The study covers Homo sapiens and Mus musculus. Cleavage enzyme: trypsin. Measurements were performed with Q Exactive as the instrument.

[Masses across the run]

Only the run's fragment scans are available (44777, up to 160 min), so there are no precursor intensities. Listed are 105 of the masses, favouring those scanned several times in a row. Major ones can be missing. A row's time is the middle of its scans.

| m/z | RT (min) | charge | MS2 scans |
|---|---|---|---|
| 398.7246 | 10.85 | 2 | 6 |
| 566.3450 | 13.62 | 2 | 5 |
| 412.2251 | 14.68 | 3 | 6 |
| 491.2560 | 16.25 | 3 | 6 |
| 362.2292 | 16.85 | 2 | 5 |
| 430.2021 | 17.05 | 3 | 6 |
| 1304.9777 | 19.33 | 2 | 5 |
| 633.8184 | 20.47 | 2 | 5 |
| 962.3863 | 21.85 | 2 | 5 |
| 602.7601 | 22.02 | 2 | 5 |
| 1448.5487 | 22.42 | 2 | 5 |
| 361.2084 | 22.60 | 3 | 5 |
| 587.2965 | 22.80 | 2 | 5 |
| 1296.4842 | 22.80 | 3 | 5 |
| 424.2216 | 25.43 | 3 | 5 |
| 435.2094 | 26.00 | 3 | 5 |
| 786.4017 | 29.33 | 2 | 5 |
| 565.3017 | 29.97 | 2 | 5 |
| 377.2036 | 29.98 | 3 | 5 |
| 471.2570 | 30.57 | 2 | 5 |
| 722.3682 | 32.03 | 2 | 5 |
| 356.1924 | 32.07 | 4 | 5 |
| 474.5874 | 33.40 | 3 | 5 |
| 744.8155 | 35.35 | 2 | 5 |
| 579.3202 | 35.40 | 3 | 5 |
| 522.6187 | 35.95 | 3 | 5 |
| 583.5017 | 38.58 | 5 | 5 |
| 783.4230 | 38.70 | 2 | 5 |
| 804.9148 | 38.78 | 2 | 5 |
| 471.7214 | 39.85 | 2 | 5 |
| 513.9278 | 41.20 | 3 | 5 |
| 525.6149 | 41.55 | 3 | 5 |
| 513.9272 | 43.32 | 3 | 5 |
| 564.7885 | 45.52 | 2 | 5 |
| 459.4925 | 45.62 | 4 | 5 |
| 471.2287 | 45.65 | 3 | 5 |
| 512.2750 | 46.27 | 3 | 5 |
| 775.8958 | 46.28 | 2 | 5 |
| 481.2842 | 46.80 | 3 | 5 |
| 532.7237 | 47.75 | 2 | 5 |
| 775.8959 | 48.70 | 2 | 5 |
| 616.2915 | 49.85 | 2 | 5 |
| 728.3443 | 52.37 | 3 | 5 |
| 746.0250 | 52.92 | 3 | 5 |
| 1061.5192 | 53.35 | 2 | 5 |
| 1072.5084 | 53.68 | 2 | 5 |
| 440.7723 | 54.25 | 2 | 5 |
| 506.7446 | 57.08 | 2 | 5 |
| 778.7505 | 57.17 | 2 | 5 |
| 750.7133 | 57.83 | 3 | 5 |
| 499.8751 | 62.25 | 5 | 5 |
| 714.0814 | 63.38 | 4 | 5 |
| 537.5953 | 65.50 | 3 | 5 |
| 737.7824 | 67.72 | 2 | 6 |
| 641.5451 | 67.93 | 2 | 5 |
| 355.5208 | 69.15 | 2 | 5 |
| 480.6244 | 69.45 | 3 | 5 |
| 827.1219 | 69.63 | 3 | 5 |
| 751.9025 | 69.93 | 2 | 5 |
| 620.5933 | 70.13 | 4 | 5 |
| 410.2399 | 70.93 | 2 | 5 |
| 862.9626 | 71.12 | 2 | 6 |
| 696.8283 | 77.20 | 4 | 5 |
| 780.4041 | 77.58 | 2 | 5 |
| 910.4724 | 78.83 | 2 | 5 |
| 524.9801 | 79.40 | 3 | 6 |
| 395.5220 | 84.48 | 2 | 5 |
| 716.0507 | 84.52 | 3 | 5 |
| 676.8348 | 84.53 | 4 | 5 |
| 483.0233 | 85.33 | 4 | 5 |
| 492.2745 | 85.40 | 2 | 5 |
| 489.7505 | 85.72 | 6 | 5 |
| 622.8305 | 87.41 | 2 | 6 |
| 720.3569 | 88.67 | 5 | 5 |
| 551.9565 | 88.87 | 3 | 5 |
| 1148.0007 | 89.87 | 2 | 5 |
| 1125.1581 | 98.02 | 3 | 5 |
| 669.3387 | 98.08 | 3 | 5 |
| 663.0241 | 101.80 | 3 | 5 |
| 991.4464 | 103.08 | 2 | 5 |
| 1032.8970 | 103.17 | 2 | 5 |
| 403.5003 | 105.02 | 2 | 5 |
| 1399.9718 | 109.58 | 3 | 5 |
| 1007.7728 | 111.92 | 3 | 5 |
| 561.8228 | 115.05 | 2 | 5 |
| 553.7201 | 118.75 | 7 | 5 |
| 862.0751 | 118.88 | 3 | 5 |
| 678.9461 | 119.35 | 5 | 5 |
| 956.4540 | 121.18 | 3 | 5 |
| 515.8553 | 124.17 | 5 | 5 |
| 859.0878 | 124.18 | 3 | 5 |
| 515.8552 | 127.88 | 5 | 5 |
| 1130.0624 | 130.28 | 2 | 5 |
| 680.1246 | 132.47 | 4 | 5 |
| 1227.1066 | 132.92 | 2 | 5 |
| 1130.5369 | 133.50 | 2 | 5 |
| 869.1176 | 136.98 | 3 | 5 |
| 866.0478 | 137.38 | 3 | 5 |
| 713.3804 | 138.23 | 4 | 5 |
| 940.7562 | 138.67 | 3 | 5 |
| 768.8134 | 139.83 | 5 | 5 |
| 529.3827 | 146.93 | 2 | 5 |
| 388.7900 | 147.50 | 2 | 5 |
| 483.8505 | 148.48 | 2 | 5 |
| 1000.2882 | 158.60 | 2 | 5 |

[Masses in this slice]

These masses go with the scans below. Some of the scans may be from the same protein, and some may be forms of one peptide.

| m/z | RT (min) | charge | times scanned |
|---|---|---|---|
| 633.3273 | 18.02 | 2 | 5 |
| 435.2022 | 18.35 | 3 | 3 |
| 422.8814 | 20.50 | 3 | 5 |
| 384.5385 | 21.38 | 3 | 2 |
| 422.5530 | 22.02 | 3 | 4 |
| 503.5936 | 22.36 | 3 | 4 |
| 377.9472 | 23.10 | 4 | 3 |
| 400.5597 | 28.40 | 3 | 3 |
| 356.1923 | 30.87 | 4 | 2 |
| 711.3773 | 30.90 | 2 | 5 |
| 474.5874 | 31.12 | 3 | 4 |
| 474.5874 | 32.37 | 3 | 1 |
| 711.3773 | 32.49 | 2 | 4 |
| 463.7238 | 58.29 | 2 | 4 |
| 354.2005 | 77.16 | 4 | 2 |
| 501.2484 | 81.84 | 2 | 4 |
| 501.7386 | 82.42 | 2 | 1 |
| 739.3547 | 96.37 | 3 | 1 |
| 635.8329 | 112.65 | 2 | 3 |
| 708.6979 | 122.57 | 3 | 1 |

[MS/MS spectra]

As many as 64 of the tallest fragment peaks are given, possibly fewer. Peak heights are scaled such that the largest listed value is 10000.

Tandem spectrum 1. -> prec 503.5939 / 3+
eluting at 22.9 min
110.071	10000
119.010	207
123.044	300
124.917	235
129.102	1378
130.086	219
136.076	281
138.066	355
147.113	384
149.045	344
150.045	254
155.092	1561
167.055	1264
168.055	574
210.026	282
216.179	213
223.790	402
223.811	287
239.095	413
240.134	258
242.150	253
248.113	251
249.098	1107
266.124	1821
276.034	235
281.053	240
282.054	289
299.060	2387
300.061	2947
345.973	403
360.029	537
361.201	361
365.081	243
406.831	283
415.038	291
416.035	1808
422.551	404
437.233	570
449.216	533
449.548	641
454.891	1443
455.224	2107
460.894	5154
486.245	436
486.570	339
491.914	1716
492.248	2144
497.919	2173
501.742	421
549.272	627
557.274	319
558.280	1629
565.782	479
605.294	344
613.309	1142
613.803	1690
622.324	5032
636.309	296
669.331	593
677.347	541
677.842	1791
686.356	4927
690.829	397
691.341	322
Ion assignments: y1 147.113; y7++ 437.233; y9++ 565.782; y10++ 622.324; y11++ 686.356; b2 266.124; b5 636.309; y1-H2O 129.102; y1-NH3 130.086; y9-NH3++ 557.274; y11-H2O++ 677.347; y11-NH3++ 677.842; b2-H2O 248.113; b2-NH3 249.098; b3-H2O 361.201; p-NH3+++ 497.919; QL internal 242.150; imm. H 110.071
Putative peptide: HQLQEANRNRDK
Certainty: good
Competing matches: none found
Protein: Clustered mitochondria protein homolog (Cluh, Q5SW19, Mus musculus)

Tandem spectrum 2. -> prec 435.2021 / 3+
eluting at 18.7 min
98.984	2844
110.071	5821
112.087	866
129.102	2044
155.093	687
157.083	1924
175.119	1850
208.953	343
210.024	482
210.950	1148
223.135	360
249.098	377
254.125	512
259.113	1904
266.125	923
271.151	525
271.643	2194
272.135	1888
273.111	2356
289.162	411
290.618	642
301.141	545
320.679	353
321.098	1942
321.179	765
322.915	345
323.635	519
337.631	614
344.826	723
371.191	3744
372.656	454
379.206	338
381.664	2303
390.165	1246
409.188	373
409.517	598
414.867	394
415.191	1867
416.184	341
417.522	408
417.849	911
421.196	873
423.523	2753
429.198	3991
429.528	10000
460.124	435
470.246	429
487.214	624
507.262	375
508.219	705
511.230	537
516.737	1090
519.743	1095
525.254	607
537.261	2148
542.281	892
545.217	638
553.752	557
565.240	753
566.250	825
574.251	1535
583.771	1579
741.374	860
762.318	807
Against scan 1, this peptide measures about 205.18 Da lighter. Shared peaks include that scan's b2. Shifted by that mass, divided by the ion's charge: scan 1's y10++ to 519.743 (y8++ here), y11++ to 583.771 (y9++ here).
Ion assignments: y1 175.119; y2 289.162; y3++ 223.135; y8++ 519.743; y9++ 583.771; b2 266.125; b3 379.206; b4 507.262; b5++ 337.631; b8++ 508.219; b9++ 565.240; y2-H2O 271.151; y2-NH3 272.135; y4-NH3 542.281; y4-NH3++ 271.643; y6-H2O++ 390.165; y8-NH3++ 511.230; b2-NH3 249.098; p-H2O+++ 429.198; p-NH3+++ 429.528; imm. H 110.071; imm. R-NH3 112.087
Putative peptide: HQLQEANRNR + a calcium ion in place of two protons (+37.947 Da) (site open)
Certainty: good
Competing matches: none found
Protein: Clustered mitochondria protein homolog (Cluh, Q5SW19, Mus musculus)

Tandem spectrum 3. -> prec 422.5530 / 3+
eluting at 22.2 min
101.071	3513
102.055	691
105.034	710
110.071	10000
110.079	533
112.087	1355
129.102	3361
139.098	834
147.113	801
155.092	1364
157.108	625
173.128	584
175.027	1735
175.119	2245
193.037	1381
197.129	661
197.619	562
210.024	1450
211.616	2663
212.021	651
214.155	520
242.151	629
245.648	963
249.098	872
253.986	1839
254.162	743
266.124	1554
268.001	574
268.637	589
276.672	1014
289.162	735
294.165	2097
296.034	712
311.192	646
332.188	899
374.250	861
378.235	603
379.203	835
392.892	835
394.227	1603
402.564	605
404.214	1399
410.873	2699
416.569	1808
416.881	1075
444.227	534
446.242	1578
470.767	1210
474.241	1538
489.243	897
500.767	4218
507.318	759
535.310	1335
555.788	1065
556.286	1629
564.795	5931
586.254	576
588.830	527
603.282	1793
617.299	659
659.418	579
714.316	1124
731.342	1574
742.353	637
Against scan 2, the neutral mass is about 37.95 Da lighter. Recurring here: scan 2's b2, b3, y1 and y2. Shifted by that mass, divided by the ion's charge: that scan's b8++ to 489.243, y8++ to 500.767, y9++ to 564.795.
Ion assignments: y1 175.119; y2 289.162; y7++ 444.227; y8++ 500.767; y9++ 564.795; b2 266.124; b3 379.203; b8++ 489.243; y1-H2O 157.108; y6-NH3 742.353; y9-H2O++ 555.788; y9-NH3++ 556.286; b2-NH3 249.098; p-NH3+++ 416.881; imm. Q 101.071; imm. E 102.055; imm. H 110.071; imm. R-NH3 112.087
Putative peptide: HQLQEANRNR
Certainty: firm
Competing matches: none found
Protein: Clustered mitochondria protein homolog (Cluh, Q5SW19, Mus musculus)

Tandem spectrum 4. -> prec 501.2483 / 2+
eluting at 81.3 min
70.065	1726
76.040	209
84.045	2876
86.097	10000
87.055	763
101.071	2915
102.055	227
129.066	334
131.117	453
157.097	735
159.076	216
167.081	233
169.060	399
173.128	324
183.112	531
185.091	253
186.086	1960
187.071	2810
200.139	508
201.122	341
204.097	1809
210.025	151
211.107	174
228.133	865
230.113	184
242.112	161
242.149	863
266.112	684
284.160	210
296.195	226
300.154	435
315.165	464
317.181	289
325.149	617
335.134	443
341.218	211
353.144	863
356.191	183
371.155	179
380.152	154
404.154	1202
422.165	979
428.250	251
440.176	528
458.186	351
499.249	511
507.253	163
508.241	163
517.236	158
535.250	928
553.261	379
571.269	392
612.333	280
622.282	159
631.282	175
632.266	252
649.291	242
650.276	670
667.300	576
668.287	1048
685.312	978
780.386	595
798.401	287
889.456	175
Ion assignments: y1 76.040; y2 204.097; y3 317.181; b2 187.071; b4 371.155; b5 458.186; b6 571.269; b7 685.312; b8 798.401; y2-H2O 186.086; y3-NH3 300.154; b2-H2O 169.060; b3-H2O 266.112; b4-H2O 353.144; b5-H2O 440.176; b6-H2O 553.261; b7-H2O 667.300; b7-NH3 668.287; b8-H2O 780.386; a1 102.055; a2 159.076; PS-CO internal 157.097; PS-H2O internal 167.081; SL-CO internal 173.128; SL-H2O internal 183.112; PS internal 185.091; LN-CO internal 200.139; SL internal 201.122; LN internal 228.133; GPS internal 242.112; LQ internal 242.149; SLN internal 315.165; LNL internal 341.218; NLQ internal 356.191; SLNL internal 428.250; PSSLN internal 499.249; PSSLNL internal 612.333; imm. P 70.065; imm. E-H2O 84.045; imm. L/I 86.097; imm. N 87.055; imm. Q 101.071
Putative peptide: EGPSSLNLQG
Certainty: firm
Competing matches: none found
Protein: Clustered mitochondria protein homolog (Cluh, Q5SW19, Mus musculus)

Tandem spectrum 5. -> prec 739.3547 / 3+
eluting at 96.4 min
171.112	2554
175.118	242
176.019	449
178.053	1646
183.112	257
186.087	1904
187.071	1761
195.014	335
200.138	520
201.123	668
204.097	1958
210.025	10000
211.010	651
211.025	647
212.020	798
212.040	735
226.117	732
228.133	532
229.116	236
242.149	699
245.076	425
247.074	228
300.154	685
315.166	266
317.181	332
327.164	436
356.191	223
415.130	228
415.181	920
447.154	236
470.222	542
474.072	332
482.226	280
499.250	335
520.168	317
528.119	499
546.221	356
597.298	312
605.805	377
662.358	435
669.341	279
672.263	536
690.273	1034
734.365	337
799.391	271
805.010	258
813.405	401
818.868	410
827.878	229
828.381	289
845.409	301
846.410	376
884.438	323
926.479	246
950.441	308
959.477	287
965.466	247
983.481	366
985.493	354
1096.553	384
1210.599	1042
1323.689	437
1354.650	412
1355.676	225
Ion assignments: y2 204.097; y3 317.181; b2 171.112; b3 300.154; b4 415.181; b5 546.221; b7 690.273; b19++ 950.441; y2-H2O 186.087; y2-NH3 187.071; y10-H2O 983.481; b7-H2O 672.263; b17-H2O++ 827.878; KEG internal 315.166; PQT internal 327.164; NLQ internal 356.191; PSSLN internal 499.250; b17-H2O++ M+1 828.381
Putative peptide: AVEDMGSPQTAKEGPSSLNLQG
Certainty: good
Competing matches: none found
Protein: Clustered mitochondria protein homolog (Cluh, Q5SW19, Mus musculus)

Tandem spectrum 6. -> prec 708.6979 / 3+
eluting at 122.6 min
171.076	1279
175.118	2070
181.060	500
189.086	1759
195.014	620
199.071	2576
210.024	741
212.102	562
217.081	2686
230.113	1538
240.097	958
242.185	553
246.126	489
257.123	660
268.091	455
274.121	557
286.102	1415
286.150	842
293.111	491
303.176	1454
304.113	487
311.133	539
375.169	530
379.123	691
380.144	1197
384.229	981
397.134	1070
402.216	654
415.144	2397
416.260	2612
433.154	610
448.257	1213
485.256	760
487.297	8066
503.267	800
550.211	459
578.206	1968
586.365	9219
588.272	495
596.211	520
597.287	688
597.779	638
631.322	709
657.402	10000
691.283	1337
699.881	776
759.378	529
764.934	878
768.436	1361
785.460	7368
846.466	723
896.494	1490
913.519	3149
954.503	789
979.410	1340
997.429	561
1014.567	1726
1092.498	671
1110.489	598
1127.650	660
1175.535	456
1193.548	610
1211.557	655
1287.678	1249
Ion assignments: y1 175.118; y2 303.176; y3 416.260; y4 487.297; y5 586.365; y6 657.402; y7 785.460; y8 913.519; y9 1014.567; y10 1127.650; y11 1287.678; y13++ 764.934; y14++ 846.466; y16++ 954.503; b2 217.081; b3 304.113; b4 433.154; b8 997.429; b10 1211.557; y2-NH3 286.150; y7-NH3 768.436; y8-NH3 896.494; y12-NH3++ 699.881; b2-H2O 199.071; b3-H2O 286.102; b4-H2O 415.144; b5-H2O 578.206; b8-H2O 979.410; b9-H2O 1092.498; b10-H2O 1193.548; a2 189.086; TQ-H2O internal 212.102; TQ internal 230.113; LK internal 242.185; C[Carbamidomethyl]L-CO internal 246.126; QQ internal 257.123; C[Carbamidomethyl]L internal 274.121; EY internal 293.111; C[Carbamidomethyl]LT internal 375.169; SEY internal 380.144; LKC[Carbamidomethyl] internal 402.216; KC[Carbamidomethyl]LT internal 503.267
Putative peptide: ESSEYLKC[Carbamidomethyl]LTQQAVALQR
Certainty: firm
Competing matches: none found
Protein: Clustered mitochondria protein homolog (Cluh, Q5SW19, Mus musculus)

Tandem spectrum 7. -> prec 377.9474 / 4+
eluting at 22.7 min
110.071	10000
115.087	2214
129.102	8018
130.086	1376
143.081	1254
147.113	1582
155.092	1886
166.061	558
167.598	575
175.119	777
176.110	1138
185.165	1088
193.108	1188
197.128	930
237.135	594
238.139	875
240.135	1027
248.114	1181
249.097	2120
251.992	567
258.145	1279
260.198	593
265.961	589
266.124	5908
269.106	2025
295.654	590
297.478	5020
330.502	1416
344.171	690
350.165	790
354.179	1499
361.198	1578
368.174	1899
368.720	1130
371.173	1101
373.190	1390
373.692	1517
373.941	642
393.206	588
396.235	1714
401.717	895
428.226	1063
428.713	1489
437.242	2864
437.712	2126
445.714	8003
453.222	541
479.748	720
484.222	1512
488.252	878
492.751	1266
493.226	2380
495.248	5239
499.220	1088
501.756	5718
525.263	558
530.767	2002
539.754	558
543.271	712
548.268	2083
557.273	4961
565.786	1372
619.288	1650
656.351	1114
The same neutral mass as scan 1, at another charge and at about the same time. Shared peaks include that scan's b2, y1 and y9++.
Ion assignments: y1 147.113; y6++ 401.717; y8++ 501.756; y9++ 565.786; b2 266.124; b6++ 354.179; y1-H2O 129.102; y1-NH3 130.086; y6-NH3++ 393.206; y7-H2O++ 428.226; y8-H2O++ 492.751; y9-NH3++ 557.273; b2-H2O 248.114; b2-NH3 249.097; b3-H2O 361.198; b5-NH3 619.288; p-NH3++++ 373.692; imm. H 110.071; p-NH3++++ M+1 373.941
Putative peptide: HQLQEANRNRDK
Certainty: firm
Competing matches: none found
Protein: Clustered mitochondria protein homolog (Cluh, Q5SW19, Mus musculus)

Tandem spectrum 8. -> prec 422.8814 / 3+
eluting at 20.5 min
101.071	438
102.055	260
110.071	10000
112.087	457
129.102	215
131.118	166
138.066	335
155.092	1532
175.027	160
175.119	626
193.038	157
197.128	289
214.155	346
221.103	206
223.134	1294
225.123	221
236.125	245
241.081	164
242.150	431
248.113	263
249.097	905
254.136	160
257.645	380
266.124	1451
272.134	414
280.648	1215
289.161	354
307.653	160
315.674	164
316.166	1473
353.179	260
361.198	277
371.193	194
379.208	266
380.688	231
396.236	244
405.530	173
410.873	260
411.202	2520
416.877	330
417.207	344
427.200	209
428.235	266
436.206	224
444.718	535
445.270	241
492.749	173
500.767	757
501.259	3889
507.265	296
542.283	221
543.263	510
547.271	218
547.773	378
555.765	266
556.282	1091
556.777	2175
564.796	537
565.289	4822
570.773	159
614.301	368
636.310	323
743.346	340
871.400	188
Compared with scan 3, this peptide measures about 0.99 Da heavier. Shared peaks include that scan's b2, b3, y1 and y2. Moved by the same mass, divided by the ion's charge: that scan's y7++ to 444.718, y8++ to 501.259, y9++ to 565.289.
Ion assignments: y1 175.119; y2 289.161; y3++ 223.134; y4++ 280.648; y5++ 316.166; y6++ 380.688; y7++ 444.718; y8++ 501.259; y9++ 565.289; b2 266.124; b3 379.208; b4 507.265; b4++ 254.136; b5 636.310; y2-NH3 272.134; y3-NH3 428.235; y4-NH3 543.263; y5-NH3 614.301; y5-NH3++ 307.653; y6-NH3 743.346; y7-NH3 871.400; y7-NH3++ 436.206; y8-NH3++ 492.749; y9-H2O++ 556.282; y9-NH3++ 556.777; b2-H2O 248.113; b2-NH3 249.097; b3-H2O 361.198; p-H2O+++ 416.877; p-NH3+++ 417.207; QL-CO internal 214.155; QL internal 242.150; LQE-H2O internal 353.179; LQE internal 371.193; imm. Q 101.071; imm. E 102.055; imm. H 110.071; imm. R-NH3 112.087
Putative peptide: HQLQEAN[Deamidated]RNR
Certainty: firm
Competing matches: none found
Protein: Clustered mitochondria protein homolog (Cluh, Q5SW19, Mus musculus)

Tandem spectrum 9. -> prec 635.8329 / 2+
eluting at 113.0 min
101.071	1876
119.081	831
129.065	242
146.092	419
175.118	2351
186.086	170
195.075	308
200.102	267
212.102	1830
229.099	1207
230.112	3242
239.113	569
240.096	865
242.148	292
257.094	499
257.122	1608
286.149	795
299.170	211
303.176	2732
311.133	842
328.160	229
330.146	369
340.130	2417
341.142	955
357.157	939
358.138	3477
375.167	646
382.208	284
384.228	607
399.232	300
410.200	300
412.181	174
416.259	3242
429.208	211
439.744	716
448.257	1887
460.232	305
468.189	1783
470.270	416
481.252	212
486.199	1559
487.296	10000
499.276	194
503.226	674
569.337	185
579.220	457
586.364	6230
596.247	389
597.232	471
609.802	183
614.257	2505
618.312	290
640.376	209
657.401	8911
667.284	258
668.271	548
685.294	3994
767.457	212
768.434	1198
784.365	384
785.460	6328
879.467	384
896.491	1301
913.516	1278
Compared with scan 6, the neutral mass is about 853.42 Da lighter. Recurring here: that scan's y1, y2, y3, y4, y5, y6, y7 and y8. Moved by the same mass: scan 6's b10 to 358.138 (b3 here).
Ion assignments: y1 175.118; y2 303.176; y3 416.259; y4 487.296; y5 586.364; y6 657.401; y7 785.460; y8 913.516; b2 257.094; b3 358.138; b4 486.199; b5 614.257; b6 685.294; b7 784.365; y2-NH3 286.149; y3-NH3 399.232; y4-NH3 470.270; y5-NH3 569.337; y6-NH3 640.376; y7-NH3 768.434; y8-NH3 896.491; y9-NH3++ 499.276; b3-H2O 340.130; b4-H2O 468.189; b5-H2O 596.247; b5-NH3 597.232; b6-H2O 667.284; b6-NH3 668.271; a2 229.099; a3 330.146; QA internal 200.102; TQ-H2O internal 212.102; TQ internal 230.112; LQ internal 242.148; QQ internal 257.122; QAV internal 299.170; QQA internal 328.160; TQQA internal 429.208; imm. Q 101.071
Putative peptide: C[Pyro-carbamidomethyl]LTQQAVALQR
Certainty: fair
Competing matches: none found
Protein: Clustered mitochondria protein homolog (Cluh, Q5SW19, Mus musculus), if the peptide is right

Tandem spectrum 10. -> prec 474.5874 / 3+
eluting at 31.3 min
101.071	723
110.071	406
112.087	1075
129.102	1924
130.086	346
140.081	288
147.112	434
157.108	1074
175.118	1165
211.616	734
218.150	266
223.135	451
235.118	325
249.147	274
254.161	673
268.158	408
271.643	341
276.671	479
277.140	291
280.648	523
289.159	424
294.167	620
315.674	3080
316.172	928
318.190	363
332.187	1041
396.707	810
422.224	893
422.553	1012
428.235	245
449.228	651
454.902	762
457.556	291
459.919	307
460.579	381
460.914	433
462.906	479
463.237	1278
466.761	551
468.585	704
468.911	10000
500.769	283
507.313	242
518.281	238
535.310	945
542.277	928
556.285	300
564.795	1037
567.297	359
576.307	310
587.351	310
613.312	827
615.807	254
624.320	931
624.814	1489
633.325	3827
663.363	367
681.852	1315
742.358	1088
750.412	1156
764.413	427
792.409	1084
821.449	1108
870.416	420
Relative to scan 3, this peptide measures about 156.10 Da heavier. Shared peaks include scan 3's y1, y2, y8++ and y9++. Shifted by that mass, divided by the ion's charge: that scan's b2 to 422.224 (b3 here), b3 to 535.310 (b4 here), b8++ to 567.297 (b9++ here).
Ion assignments: y1 175.118; y2 289.159; y3++ 223.135; y5++ 315.674; y8++ 500.769; y9++ 564.795; y10++ 633.325; y10+++ 422.553; b2 294.167; b3 422.224; b3++ 211.616; b4 535.310; b4++ 268.158; b5 663.363; b5++ 332.187; b6 792.409; b6++ 396.707; b9++ 567.297; b10++ 624.320; y1-H2O 157.108; y3-NH3 428.235; y4-NH3 542.277; y4-NH3++ 271.643; y5-NH3 613.312; y6-NH3 742.358; y7-NH3 870.416; y9-NH3++ 556.285; y10-NH3++ 624.814; b2-NH3 277.140; b4-NH3 518.281; b10-NH3++ 615.807; a4 507.313; a6 764.413; p-H2O+++ 468.585; p-NH3+++ 468.911; imm. Q 101.071; imm. H 110.071; imm. R-NH3 112.087
Putative peptide: RHQLQEANRNR
Certainty: firm
Competing matches: none found
Protein: Clustered mitochondria protein homolog (Cluh, Q5SW19, Mus musculus)

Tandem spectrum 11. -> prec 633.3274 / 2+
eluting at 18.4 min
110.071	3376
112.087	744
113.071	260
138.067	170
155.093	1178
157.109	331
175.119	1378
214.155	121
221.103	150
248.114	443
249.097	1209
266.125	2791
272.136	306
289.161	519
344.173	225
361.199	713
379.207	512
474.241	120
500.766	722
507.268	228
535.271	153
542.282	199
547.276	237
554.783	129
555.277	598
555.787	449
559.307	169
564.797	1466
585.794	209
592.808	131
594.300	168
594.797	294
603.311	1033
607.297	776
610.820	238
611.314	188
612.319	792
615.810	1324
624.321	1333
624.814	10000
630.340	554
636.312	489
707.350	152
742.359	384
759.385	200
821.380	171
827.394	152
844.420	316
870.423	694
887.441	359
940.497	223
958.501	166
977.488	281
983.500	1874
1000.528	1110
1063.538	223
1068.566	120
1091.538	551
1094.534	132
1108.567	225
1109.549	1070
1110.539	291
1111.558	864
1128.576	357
Same neutral mass as scan 3, in a different charge state, but 4 min earlier. The peaks in common include scan 3's b2, b3, y1, y2, y8++ and y9++.
Ion assignments: y1 175.119; y2 289.161; y4 559.307; y5 630.340; y6 759.385; y7 887.441; y8 1000.528; y8++ 500.766; y9 1128.576; y9++ 564.797; b2 266.125; b3 379.207; b4 507.268; b5 636.312; b6 707.350; b7 821.380; b8 977.488; b9 1091.538; y1-H2O 157.109; y2-NH3 272.136; y4-NH3 542.282; y6-NH3 742.359; y7-NH3 870.423; y8-NH3 983.500; y9-NH3 1111.558; y9-H2O++ 555.787; b2-H2O 248.114; b2-NH3 249.097; b3-H2O 361.199; a9 1063.538; p-H2O++ 624.321; p-NH3++ 624.814; imm. H 110.071; imm. R-NH3 112.087
Putative peptide: HQLQEANRNR
Certainty: firm
Competing matches: none found
Protein: Clustered mitochondria protein homolog (Cluh, Q5SW19, Mus musculus)

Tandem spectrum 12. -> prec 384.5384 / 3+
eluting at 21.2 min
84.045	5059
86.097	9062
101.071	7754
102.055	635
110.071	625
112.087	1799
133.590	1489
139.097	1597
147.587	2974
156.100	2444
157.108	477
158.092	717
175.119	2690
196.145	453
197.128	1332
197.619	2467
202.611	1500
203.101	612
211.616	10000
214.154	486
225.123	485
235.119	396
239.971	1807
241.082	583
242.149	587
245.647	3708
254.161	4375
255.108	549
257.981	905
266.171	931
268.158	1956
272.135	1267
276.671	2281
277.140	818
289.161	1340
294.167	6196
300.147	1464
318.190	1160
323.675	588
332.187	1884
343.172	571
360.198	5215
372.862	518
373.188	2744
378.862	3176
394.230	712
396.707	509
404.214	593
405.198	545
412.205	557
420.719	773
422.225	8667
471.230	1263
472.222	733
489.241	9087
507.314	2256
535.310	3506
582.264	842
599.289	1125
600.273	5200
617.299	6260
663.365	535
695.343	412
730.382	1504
Relative to scan 10, this peptide measures about 270.15 Da lighter. Shared peaks include scan 10's b3++, b4, b4++, b5, b5++, b6++, y1 and y2.
Ion assignments: y1 175.119; y2 289.161; y3 360.198; y4 489.241; y5 617.299; y6 730.382; b2 294.167; b2++ 147.587; b3 422.225; b3++ 211.616; b4 535.310; b4++ 268.158; b5 663.365; b5++ 332.187; b6++ 396.707; y1-H2O 157.108; y1-NH3 158.092; y2-NH3 272.135; y3-NH3 343.172; y4-H2O 471.230; y5-H2O 599.289; y5-NH3 600.273; y5-H2O++ 300.147; y7-H2O++ 420.719; b2-NH3 277.140; b3-H2O 404.214; b3-NH3 405.198; b3-H2O++ 202.611; b3-NH3++ 203.101; b5-NH3++ 323.675; a2 266.171; a3 394.230; a4 507.314; p-NH3+++ 378.862; QL-CO internal 214.154; QL internal 242.149; imm. E-H2O 84.045; imm. L/I 86.097; imm. Q 101.071; imm. E 102.055; imm. H 110.071; imm. R-NH3 112.087
Putative peptide: RHQLQEANR
Certainty: firm
Competing matches: none found
Protein: Clustered mitochondria protein homolog (Cluh, Q5SW19, Mus musculus)

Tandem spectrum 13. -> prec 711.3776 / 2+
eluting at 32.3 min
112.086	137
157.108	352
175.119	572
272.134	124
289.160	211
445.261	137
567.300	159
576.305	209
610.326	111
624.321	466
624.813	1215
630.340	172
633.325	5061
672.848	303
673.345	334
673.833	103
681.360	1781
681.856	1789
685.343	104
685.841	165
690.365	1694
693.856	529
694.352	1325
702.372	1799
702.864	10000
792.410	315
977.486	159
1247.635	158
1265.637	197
Same neutral mass as scan 10, at another charge. Shared peaks include that scan's b6, b9++, b10++, y1, y2 and y10++.
Ion assignments: y1 175.119; y2 289.160; y3 445.261; y5 630.340; y10 1265.637; y10++ 633.325; b6 792.410; b8 977.486; b9++ 567.300; b10 1247.635; b10++ 624.321; y1-H2O 157.108; y2-NH3 272.134; y10-NH3++ 624.813; p-H2O++ 702.372; p-NH3++ 702.864; imm. R-NH3 112.086
Putative peptide: RHQLQEANRNR
Certainty: firm
Competing matches: none found
Protein: Clustered mitochondria protein homolog (Cluh, Q5SW19, Mus musculus)

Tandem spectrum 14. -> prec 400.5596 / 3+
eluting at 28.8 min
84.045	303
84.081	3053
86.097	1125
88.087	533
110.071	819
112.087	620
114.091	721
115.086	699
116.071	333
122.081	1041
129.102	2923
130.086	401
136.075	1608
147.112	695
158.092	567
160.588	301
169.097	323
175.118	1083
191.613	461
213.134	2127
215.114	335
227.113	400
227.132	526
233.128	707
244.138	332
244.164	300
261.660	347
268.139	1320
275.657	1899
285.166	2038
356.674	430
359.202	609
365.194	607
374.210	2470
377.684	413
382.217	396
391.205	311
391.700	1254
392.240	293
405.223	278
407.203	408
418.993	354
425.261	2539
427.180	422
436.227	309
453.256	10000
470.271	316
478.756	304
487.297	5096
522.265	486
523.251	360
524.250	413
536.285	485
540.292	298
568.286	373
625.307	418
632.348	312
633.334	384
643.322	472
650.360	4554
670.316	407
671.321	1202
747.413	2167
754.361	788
Ion assignments: y1 175.118; y3 359.202; y6 650.360; y7 747.413; y7++ 374.210; b2 285.166; b4 453.256; b4++ 227.132; b5++ 275.657; y1-NH3 158.092; y2-H2O 244.138; y5-NH3 536.285; y6-H2O 632.348; y6-NH3 633.334; b2-NH3 268.139; b4-NH3 436.227; a4 425.261; AP internal 169.097; imm. Q-NH3 84.045; imm. R-NH3 112.087
Putative peptide: RQAPPPPPPSR
Certainty: fair
Competing matches: RQPAPPPPPSR (speculative)
Protein: Actin nucleation-promoting factor WASL (WASL, O00401, Homo sapiens), if the peptide is right

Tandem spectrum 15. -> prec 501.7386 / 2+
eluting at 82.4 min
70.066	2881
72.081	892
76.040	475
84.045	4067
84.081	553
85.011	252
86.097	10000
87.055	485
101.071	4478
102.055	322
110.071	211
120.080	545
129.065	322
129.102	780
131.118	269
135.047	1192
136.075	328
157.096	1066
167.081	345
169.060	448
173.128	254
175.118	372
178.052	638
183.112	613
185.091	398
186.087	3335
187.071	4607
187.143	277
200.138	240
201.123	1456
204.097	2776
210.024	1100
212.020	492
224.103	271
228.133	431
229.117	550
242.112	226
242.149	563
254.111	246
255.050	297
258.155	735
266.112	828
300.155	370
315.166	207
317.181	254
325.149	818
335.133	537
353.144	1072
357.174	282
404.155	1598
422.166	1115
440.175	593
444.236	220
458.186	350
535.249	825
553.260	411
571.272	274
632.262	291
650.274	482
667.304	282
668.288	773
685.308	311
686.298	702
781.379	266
Relative to scan 4, this peptide measures about 0.98 Da heavier. Shared peaks include scan 4's b2, b5, b6, y1, y2 and y3. Shifted by that mass: that scan's b7 to 686.298.
Ion assignments: y1 76.040; y2 204.097; y3 317.181; b2 187.071; b5 458.186; b6 571.272; b7 686.298; y2-H2O 186.087; y3-NH3 300.155; b2-H2O 169.060; b3-H2O 266.112; b4-H2O 353.144; b5-H2O 440.175; b6-H2O 553.260; b7-H2O 668.288; a1 102.055; PS-CO internal 157.096; PS-H2O internal 167.081; SL-CO internal 173.128; SL-H2O internal 183.112; PS internal 185.091; SL internal 201.123; GPS-H2O internal 224.103; LN[Deamidated] internal 229.117; GPS internal 242.112; LQ internal 242.149; N[Deamidated]LQ internal 357.174; imm. P 70.066; imm. E-H2O 84.045; imm. L/I 86.097; imm. Q 101.071
Putative peptide: EGPSSLN[Deamidated]LQG
Certainty: firm
Competing matches: none found
Protein: Clustered mitochondria protein homolog (Cluh, Q5SW19, Mus musculus)

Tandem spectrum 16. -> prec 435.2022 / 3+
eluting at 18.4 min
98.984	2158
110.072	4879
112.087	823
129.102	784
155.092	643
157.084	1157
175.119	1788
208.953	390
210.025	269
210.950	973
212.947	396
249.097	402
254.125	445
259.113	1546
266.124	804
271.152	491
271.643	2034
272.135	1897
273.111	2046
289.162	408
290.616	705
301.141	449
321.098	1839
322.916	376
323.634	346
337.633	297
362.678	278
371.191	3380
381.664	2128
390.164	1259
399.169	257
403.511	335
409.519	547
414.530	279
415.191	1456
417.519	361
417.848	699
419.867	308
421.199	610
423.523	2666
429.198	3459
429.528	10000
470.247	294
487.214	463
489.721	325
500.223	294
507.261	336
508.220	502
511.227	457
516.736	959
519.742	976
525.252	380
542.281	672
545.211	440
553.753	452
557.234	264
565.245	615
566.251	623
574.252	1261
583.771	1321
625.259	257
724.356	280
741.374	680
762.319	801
Same precursor as scan 2 and at about the same time. Recurring here: that scan's b2, b5++, b8++, b9++, y1, y2, y8++ and y9++.
Ion assignments: y1 175.119; y2 289.162; y6++ 399.169; y8++ 519.742; y9++ 583.771; b2 266.124; b5++ 337.633; b8++ 508.220; b9++ 565.245; y2-H2O 271.152; y2-NH3 272.135; y4-NH3 542.281; y4-NH3++ 271.643; y6-H2O++ 390.164; y8-NH3++ 511.227; b2-NH3 249.097; p-H2O+++ 429.198; p-NH3+++ 429.528; imm. H 110.072; imm. R-NH3 112.087
Putative peptide: HQLQEANRNR with a calcium ion in place of two protons (+37.947 Da) (unlocalised)
Certainty: good
Competing matches: none found
Protein: Clustered mitochondria protein homolog (Cluh, Q5SW19, Mus musculus)

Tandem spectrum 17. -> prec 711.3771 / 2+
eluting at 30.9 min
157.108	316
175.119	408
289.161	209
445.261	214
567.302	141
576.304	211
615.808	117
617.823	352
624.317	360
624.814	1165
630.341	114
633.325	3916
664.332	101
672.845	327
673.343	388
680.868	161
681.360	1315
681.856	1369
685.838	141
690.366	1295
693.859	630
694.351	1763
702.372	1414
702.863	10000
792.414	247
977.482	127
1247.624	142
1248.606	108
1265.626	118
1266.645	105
The same neutral mass as scan 10, in a different charge state and at about the same time. Recurring here: scan 10's b6, b9++, b10++, y1, y2 and y10++.
Ion assignments: y1 175.119; y2 289.161; y3 445.261; y5 630.341; y10 1265.626; y10++ 633.325; b6 792.414; b8 977.482; b9++ 567.302; b10 1247.624; b10++ 624.317; y1-H2O 157.108; y10-NH3 1248.606; y10-NH3++ 624.814; b10-NH3++ 615.808; p-H2O++ 702.372; p-NH3++ 702.863
Putative peptide: RHQLQEANRNR
Certainty: firm
Competing matches: none found
Protein: Clustered mitochondria protein homolog (Cluh, Q5SW19, Mus musculus)

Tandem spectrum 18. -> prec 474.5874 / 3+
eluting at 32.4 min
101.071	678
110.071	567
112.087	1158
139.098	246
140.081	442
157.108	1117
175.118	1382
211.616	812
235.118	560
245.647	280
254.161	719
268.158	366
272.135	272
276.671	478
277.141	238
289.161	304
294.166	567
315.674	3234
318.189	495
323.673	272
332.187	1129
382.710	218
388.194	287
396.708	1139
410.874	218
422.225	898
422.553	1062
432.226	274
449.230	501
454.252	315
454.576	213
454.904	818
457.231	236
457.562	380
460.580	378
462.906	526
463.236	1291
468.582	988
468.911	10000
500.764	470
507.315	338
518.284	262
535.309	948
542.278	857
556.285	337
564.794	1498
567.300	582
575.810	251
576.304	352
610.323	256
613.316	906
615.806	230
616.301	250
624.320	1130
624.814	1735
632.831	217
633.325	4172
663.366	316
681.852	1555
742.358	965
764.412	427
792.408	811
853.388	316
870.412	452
The same precursor as scan 10. Shared peaks include that scan's b10++, y1, y2, y5++, y8++, y9++, y10++ and y10+++.
Ion assignments: y1 175.118; y2 289.161; y5++ 315.674; y8++ 500.764; y9++ 564.794; y10++ 633.325; y10+++ 422.553; b2 294.166; b3 422.225; b3++ 211.616; b4 535.309; b4++ 268.158; b5 663.366; b5++ 332.187; b6 792.408; b6++ 396.708; b7++ 432.226; b9++ 567.300; b10++ 624.320; y1-H2O 157.108; y2-NH3 272.135; y4-NH3 542.278; y5-NH3 613.316; y6-NH3 742.358; y7-NH3 870.412; y9-NH3++ 556.285; y10-NH3++ 624.814; b2-NH3 277.141; b4-NH3 518.284; b5-NH3++ 323.673; b6-NH3++ 388.194; b10-NH3++ 615.806; a4 507.315; a6 764.412; p-H2O+++ 468.582; p-NH3+++ 468.911; imm. Q 101.071; imm. H 110.071; imm. R-NH3 112.087
Putative peptide: RHQLQEANRNR
Certainty: firm
Competing matches: none found
Protein: Clustered mitochondria protein homolog (Cluh, Q5SW19, Mus musculus)

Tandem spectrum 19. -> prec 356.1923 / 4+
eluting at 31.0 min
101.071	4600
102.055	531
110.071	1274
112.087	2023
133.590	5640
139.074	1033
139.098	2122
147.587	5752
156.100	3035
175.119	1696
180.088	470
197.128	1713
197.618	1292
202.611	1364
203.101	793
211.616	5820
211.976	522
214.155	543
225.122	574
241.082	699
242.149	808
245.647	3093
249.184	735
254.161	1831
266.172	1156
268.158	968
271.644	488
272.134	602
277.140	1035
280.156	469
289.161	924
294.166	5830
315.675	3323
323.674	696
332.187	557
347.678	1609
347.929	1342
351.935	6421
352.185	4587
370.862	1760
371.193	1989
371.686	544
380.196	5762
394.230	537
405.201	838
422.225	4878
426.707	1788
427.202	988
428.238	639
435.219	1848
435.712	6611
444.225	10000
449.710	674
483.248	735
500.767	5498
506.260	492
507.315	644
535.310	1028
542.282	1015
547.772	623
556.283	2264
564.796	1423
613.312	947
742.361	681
Same neutral mass as scan 10, in a different charge state and at about the same time. The peaks in common include scan 10's b4, b4++, b5++, y1, y2, y5++, y8++ and y9++.
Ion assignments: y1 175.119; y2 289.161; y4++ 280.156; y5++ 315.675; y6++ 380.196; y7++ 444.225; y8++ 500.767; y9++ 564.796; b2 294.166; b2++ 147.587; b3 422.225; b3++ 211.616; b4 535.310; b4++ 268.158; b5++ 332.187; y2-NH3 272.134; y3-NH3 428.238; y4-NH3 542.282; y4-NH3++ 271.644; y5-NH3 613.312; y6-NH3 742.361; y6-H2O++ 371.193; y6-NH3++ 371.686; y7-H2O++ 435.219; y7-NH3++ 435.712; y9-NH3++ 556.283; b2-NH3 277.140; b2-NH3++ 139.074; b3-NH3 405.201; b3-H2O++ 202.611; b3-NH3++ 203.101; b5-NH3++ 323.674; a2 266.172; a3 394.230; a4 507.315; p-NH3++++ 351.935; QL-CO internal 214.155; QL internal 242.149; imm. Q 101.071; imm. E 102.055; imm. H 110.071; imm. R-NH3 112.087; p-NH3++++ M+1 352.185
Putative peptide: RHQLQEANRNR
Certainty: firm
Competing matches: none found
Protein: Clustered mitochondria protein homolog (Cluh, Q5SW19, Mus musculus)

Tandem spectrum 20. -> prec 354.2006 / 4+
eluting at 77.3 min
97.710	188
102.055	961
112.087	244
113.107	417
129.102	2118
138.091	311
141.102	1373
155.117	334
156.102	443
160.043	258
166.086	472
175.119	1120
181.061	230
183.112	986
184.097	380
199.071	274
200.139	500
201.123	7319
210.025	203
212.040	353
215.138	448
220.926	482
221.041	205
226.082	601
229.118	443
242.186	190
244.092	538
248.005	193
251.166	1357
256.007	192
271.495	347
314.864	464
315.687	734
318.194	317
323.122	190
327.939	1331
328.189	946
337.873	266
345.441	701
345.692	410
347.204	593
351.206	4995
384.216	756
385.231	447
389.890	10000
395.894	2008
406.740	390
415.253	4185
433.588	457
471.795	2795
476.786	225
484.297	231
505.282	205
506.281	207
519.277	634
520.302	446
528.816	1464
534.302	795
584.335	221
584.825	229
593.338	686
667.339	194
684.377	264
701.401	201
Ion assignments: y1 175.119; y4++ 251.166; y5++ 315.687; y6 701.401; y6++ 351.206; y7++ 415.253; y8++ 471.795; y8+++ 314.864; y9++ 528.816; y10++ 593.338; y10+++ 395.894; y11+++ 433.588; b2 229.118; y3-NH3 385.231; y4-NH3 484.297; y6-NH3 684.377; y7-NH3++ 406.740; y9-NH3++ 520.302; y10-H2O++ 584.335; y10-NH3++ 584.825; a2 201.123; KA internal 200.139; EN-H2O internal 226.082; LK internal 242.186; EN internal 244.092; imm. E 102.055; imm. R-NH3 112.087
Putative peptide: DLENLKAEVARR
Certainty: firm
Competing matches: none found
Protein: Clustered mitochondria protein homolog (Cluh, Q5SW19, Mus musculus)

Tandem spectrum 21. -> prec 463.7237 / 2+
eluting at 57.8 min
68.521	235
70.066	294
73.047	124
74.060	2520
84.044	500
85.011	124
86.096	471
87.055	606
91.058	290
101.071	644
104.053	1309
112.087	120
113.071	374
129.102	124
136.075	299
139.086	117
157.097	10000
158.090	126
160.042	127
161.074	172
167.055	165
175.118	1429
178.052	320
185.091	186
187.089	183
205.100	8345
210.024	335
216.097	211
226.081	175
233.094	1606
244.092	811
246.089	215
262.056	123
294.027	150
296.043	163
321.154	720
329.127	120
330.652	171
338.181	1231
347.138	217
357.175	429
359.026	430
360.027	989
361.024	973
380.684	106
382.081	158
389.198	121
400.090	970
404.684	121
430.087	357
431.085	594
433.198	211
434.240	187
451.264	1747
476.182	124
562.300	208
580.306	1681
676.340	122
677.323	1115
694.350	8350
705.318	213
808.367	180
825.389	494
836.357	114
Ion assignments: y1 175.118; y2 338.181; y3 451.264; y4 580.306; y5 694.350; y6 825.389; b2 233.094; b3 347.138; b4 476.182; y1-NH3 158.090; y2-NH3 321.154; y3-NH3 434.240; y4-H2O 562.300; y5-H2O 676.340; y5-NH3 677.323; y6-NH3 808.367; y6-NH3++ 404.684; b3-H2O 329.127; a1 74.060; a2 205.100; NE-CO internal 216.097; NE-H2O internal 226.081; NE internal 244.092; MN internal 246.089; NEI internal 357.175; imm. E-H2O 84.044; imm. L/I 86.096; imm. N 87.055; imm. M 104.053; imm. R-NH3 112.087; imm. Y 136.075
Putative peptide: TMNEIYR
Certainty: firm
Competing matches: none found
Protein: Clustered mitochondria protein homolog (Cluh, Q5SW19, Mus musculus)

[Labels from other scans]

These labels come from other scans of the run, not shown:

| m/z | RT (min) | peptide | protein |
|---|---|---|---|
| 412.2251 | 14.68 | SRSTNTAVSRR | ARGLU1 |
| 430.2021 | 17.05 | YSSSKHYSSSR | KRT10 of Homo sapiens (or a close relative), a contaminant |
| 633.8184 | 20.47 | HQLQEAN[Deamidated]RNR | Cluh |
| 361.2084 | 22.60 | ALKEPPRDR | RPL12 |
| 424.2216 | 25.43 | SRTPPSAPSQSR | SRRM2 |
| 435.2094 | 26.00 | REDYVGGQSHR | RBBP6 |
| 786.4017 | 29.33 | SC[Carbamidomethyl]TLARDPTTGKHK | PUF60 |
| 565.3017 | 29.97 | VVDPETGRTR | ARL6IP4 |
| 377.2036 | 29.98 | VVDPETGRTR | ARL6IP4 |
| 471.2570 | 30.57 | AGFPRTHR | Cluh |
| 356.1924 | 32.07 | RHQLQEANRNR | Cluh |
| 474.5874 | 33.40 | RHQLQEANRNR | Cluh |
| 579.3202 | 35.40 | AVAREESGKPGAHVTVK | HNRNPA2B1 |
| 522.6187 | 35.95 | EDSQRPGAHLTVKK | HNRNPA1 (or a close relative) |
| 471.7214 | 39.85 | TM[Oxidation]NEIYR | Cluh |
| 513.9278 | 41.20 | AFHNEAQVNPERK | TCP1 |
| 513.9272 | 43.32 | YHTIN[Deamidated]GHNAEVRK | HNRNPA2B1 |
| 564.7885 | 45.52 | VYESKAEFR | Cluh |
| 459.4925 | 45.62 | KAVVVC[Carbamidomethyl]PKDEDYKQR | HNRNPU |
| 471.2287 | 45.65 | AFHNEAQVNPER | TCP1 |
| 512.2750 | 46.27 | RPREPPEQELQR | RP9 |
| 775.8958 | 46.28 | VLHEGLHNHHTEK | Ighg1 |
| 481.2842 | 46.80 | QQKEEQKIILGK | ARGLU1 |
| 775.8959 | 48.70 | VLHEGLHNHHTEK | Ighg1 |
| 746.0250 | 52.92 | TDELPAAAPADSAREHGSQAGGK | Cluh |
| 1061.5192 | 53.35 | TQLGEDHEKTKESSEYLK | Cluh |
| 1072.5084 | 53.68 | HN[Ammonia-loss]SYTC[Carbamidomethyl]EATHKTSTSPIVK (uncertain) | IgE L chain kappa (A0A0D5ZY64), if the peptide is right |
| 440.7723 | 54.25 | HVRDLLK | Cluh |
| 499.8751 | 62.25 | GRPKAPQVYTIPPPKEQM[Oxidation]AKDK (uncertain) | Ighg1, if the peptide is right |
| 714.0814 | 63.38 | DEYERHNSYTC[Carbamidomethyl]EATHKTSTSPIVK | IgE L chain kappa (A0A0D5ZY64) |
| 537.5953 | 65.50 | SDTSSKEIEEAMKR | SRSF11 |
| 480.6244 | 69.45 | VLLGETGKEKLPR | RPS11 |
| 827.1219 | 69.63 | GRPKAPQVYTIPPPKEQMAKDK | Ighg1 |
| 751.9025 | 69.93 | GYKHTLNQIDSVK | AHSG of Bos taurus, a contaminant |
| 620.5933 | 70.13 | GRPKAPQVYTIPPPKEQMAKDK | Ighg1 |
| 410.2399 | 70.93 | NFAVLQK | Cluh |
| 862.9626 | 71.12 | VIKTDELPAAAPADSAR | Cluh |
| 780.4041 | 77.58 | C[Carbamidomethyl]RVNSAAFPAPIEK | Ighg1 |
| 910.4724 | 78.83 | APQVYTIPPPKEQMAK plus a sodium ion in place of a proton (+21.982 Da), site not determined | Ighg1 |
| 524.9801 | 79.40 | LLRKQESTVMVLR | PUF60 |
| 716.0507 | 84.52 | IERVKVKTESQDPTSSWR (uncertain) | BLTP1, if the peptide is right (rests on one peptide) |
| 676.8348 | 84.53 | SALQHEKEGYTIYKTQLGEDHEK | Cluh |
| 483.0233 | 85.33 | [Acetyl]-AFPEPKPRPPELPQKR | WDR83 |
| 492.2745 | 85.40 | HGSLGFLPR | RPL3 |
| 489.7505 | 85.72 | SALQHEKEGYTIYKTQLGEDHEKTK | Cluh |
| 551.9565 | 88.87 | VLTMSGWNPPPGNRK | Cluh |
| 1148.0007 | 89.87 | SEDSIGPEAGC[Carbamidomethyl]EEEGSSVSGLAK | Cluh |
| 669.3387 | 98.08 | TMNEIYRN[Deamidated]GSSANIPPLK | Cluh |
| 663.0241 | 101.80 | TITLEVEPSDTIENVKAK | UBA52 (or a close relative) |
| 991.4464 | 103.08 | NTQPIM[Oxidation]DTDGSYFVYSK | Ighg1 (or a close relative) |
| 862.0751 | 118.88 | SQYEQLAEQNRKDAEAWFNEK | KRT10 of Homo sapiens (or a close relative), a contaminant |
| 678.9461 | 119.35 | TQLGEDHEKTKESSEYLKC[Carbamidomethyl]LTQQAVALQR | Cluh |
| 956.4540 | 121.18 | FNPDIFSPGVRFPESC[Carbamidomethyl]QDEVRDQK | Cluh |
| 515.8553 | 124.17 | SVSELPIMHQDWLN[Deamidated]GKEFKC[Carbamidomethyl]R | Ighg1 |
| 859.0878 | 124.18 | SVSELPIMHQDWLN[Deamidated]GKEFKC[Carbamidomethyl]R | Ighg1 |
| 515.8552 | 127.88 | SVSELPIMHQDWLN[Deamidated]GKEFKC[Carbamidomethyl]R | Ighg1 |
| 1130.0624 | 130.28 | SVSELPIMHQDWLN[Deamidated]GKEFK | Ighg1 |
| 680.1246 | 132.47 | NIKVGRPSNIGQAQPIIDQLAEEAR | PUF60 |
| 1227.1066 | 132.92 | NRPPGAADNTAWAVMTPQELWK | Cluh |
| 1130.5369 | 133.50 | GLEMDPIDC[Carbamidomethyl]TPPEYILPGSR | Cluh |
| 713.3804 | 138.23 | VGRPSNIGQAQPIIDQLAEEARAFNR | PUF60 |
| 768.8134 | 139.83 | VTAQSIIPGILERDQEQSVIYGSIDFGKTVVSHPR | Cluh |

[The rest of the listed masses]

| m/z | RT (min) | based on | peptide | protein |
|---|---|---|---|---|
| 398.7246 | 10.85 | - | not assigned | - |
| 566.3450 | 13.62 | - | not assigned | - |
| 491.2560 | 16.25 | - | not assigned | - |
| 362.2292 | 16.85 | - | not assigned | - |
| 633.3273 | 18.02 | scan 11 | HQLQEANRNR | Cluh |
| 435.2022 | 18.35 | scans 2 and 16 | HQLQEANRNR with a calcium ion in place of two protons (+37.947 Da) (unlocalised) | Cluh |
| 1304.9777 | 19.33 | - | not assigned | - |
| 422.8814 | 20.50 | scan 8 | HQLQEAN[Deamidated]RNR | Cluh |
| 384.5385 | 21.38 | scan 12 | RHQLQEANR | Cluh |
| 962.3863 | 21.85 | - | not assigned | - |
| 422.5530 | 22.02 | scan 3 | HQLQEANRNR | Cluh |
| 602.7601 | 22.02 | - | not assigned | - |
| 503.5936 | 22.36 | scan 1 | HQLQEANRNRDK | Cluh |
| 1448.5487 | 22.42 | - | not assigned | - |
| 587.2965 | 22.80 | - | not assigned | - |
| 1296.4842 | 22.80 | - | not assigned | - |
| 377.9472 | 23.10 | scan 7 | HQLQEANRNRDK | Cluh |
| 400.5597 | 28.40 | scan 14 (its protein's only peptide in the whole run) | RQAPPPPPPSR (uncertain) | WASL, if the peptide is right (rests on one peptide) |
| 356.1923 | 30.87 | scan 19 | RHQLQEANRNR | Cluh |
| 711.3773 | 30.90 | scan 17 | RHQLQEANRNR | Cluh |
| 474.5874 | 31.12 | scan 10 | RHQLQEANRNR | Cluh |
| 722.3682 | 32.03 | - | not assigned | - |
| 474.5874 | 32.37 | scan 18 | RHQLQEANRNR | Cluh |
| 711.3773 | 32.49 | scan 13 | RHQLQEANRNR | Cluh |
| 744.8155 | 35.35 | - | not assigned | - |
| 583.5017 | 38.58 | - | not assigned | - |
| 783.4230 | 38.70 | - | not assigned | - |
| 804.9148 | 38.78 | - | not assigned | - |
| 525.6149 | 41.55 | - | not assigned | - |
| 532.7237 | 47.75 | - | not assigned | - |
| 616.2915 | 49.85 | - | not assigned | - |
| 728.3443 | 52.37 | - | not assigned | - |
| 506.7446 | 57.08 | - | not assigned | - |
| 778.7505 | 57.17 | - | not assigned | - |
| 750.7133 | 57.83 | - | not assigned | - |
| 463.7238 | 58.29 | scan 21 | TMNEIYR | Cluh |
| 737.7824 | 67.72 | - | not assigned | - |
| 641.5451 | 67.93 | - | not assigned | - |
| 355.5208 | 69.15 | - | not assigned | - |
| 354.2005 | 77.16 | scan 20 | DLENLKAEVARR | Cluh |
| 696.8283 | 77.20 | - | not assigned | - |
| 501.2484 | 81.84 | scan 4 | EGPSSLNLQG | Cluh |
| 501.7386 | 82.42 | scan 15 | EGPSSLN[Deamidated]LQG | Cluh |
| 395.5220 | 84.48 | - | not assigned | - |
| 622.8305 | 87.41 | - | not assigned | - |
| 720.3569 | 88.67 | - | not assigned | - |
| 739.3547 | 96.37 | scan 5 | AVEDMGSPQTAKEGPSSLNLQG | Cluh |
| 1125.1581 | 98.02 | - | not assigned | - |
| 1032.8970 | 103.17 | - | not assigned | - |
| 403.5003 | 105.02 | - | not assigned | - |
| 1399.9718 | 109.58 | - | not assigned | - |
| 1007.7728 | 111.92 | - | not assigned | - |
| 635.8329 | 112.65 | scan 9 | C[Pyro-carbamidomethyl]LTQQAVALQR (uncertain) | Cluh, if the peptide is right |
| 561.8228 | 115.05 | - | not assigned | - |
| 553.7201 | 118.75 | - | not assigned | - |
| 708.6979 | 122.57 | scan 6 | ESSEYLKC[Carbamidomethyl]LTQQAVALQR | Cluh |
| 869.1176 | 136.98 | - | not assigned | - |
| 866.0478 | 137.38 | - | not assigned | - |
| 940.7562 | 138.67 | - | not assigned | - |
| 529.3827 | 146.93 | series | probably an ethoxylated polymer, in a series 44.026 Da apart in neutral mass | - |
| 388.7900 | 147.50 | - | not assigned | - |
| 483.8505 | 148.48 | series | probably an ethoxylated polymer, in a series 44.026 Da apart in neutral mass | - |
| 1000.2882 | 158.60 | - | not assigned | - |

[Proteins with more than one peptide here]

- Scans 1, 2, 3, 4, 5, 6, 7, 8, 10, 11, 12, 13, 15, 16, 17, 18, 19, 20 and 21: 9 peptides of Clustered mitochondria protein homolog (Cluh, Q5SW19, Mus musculus). These scans cover residues 1191-1215, 1254-1277 and 1294-1315 of its 1315 residues. Scan 9 may belong here too.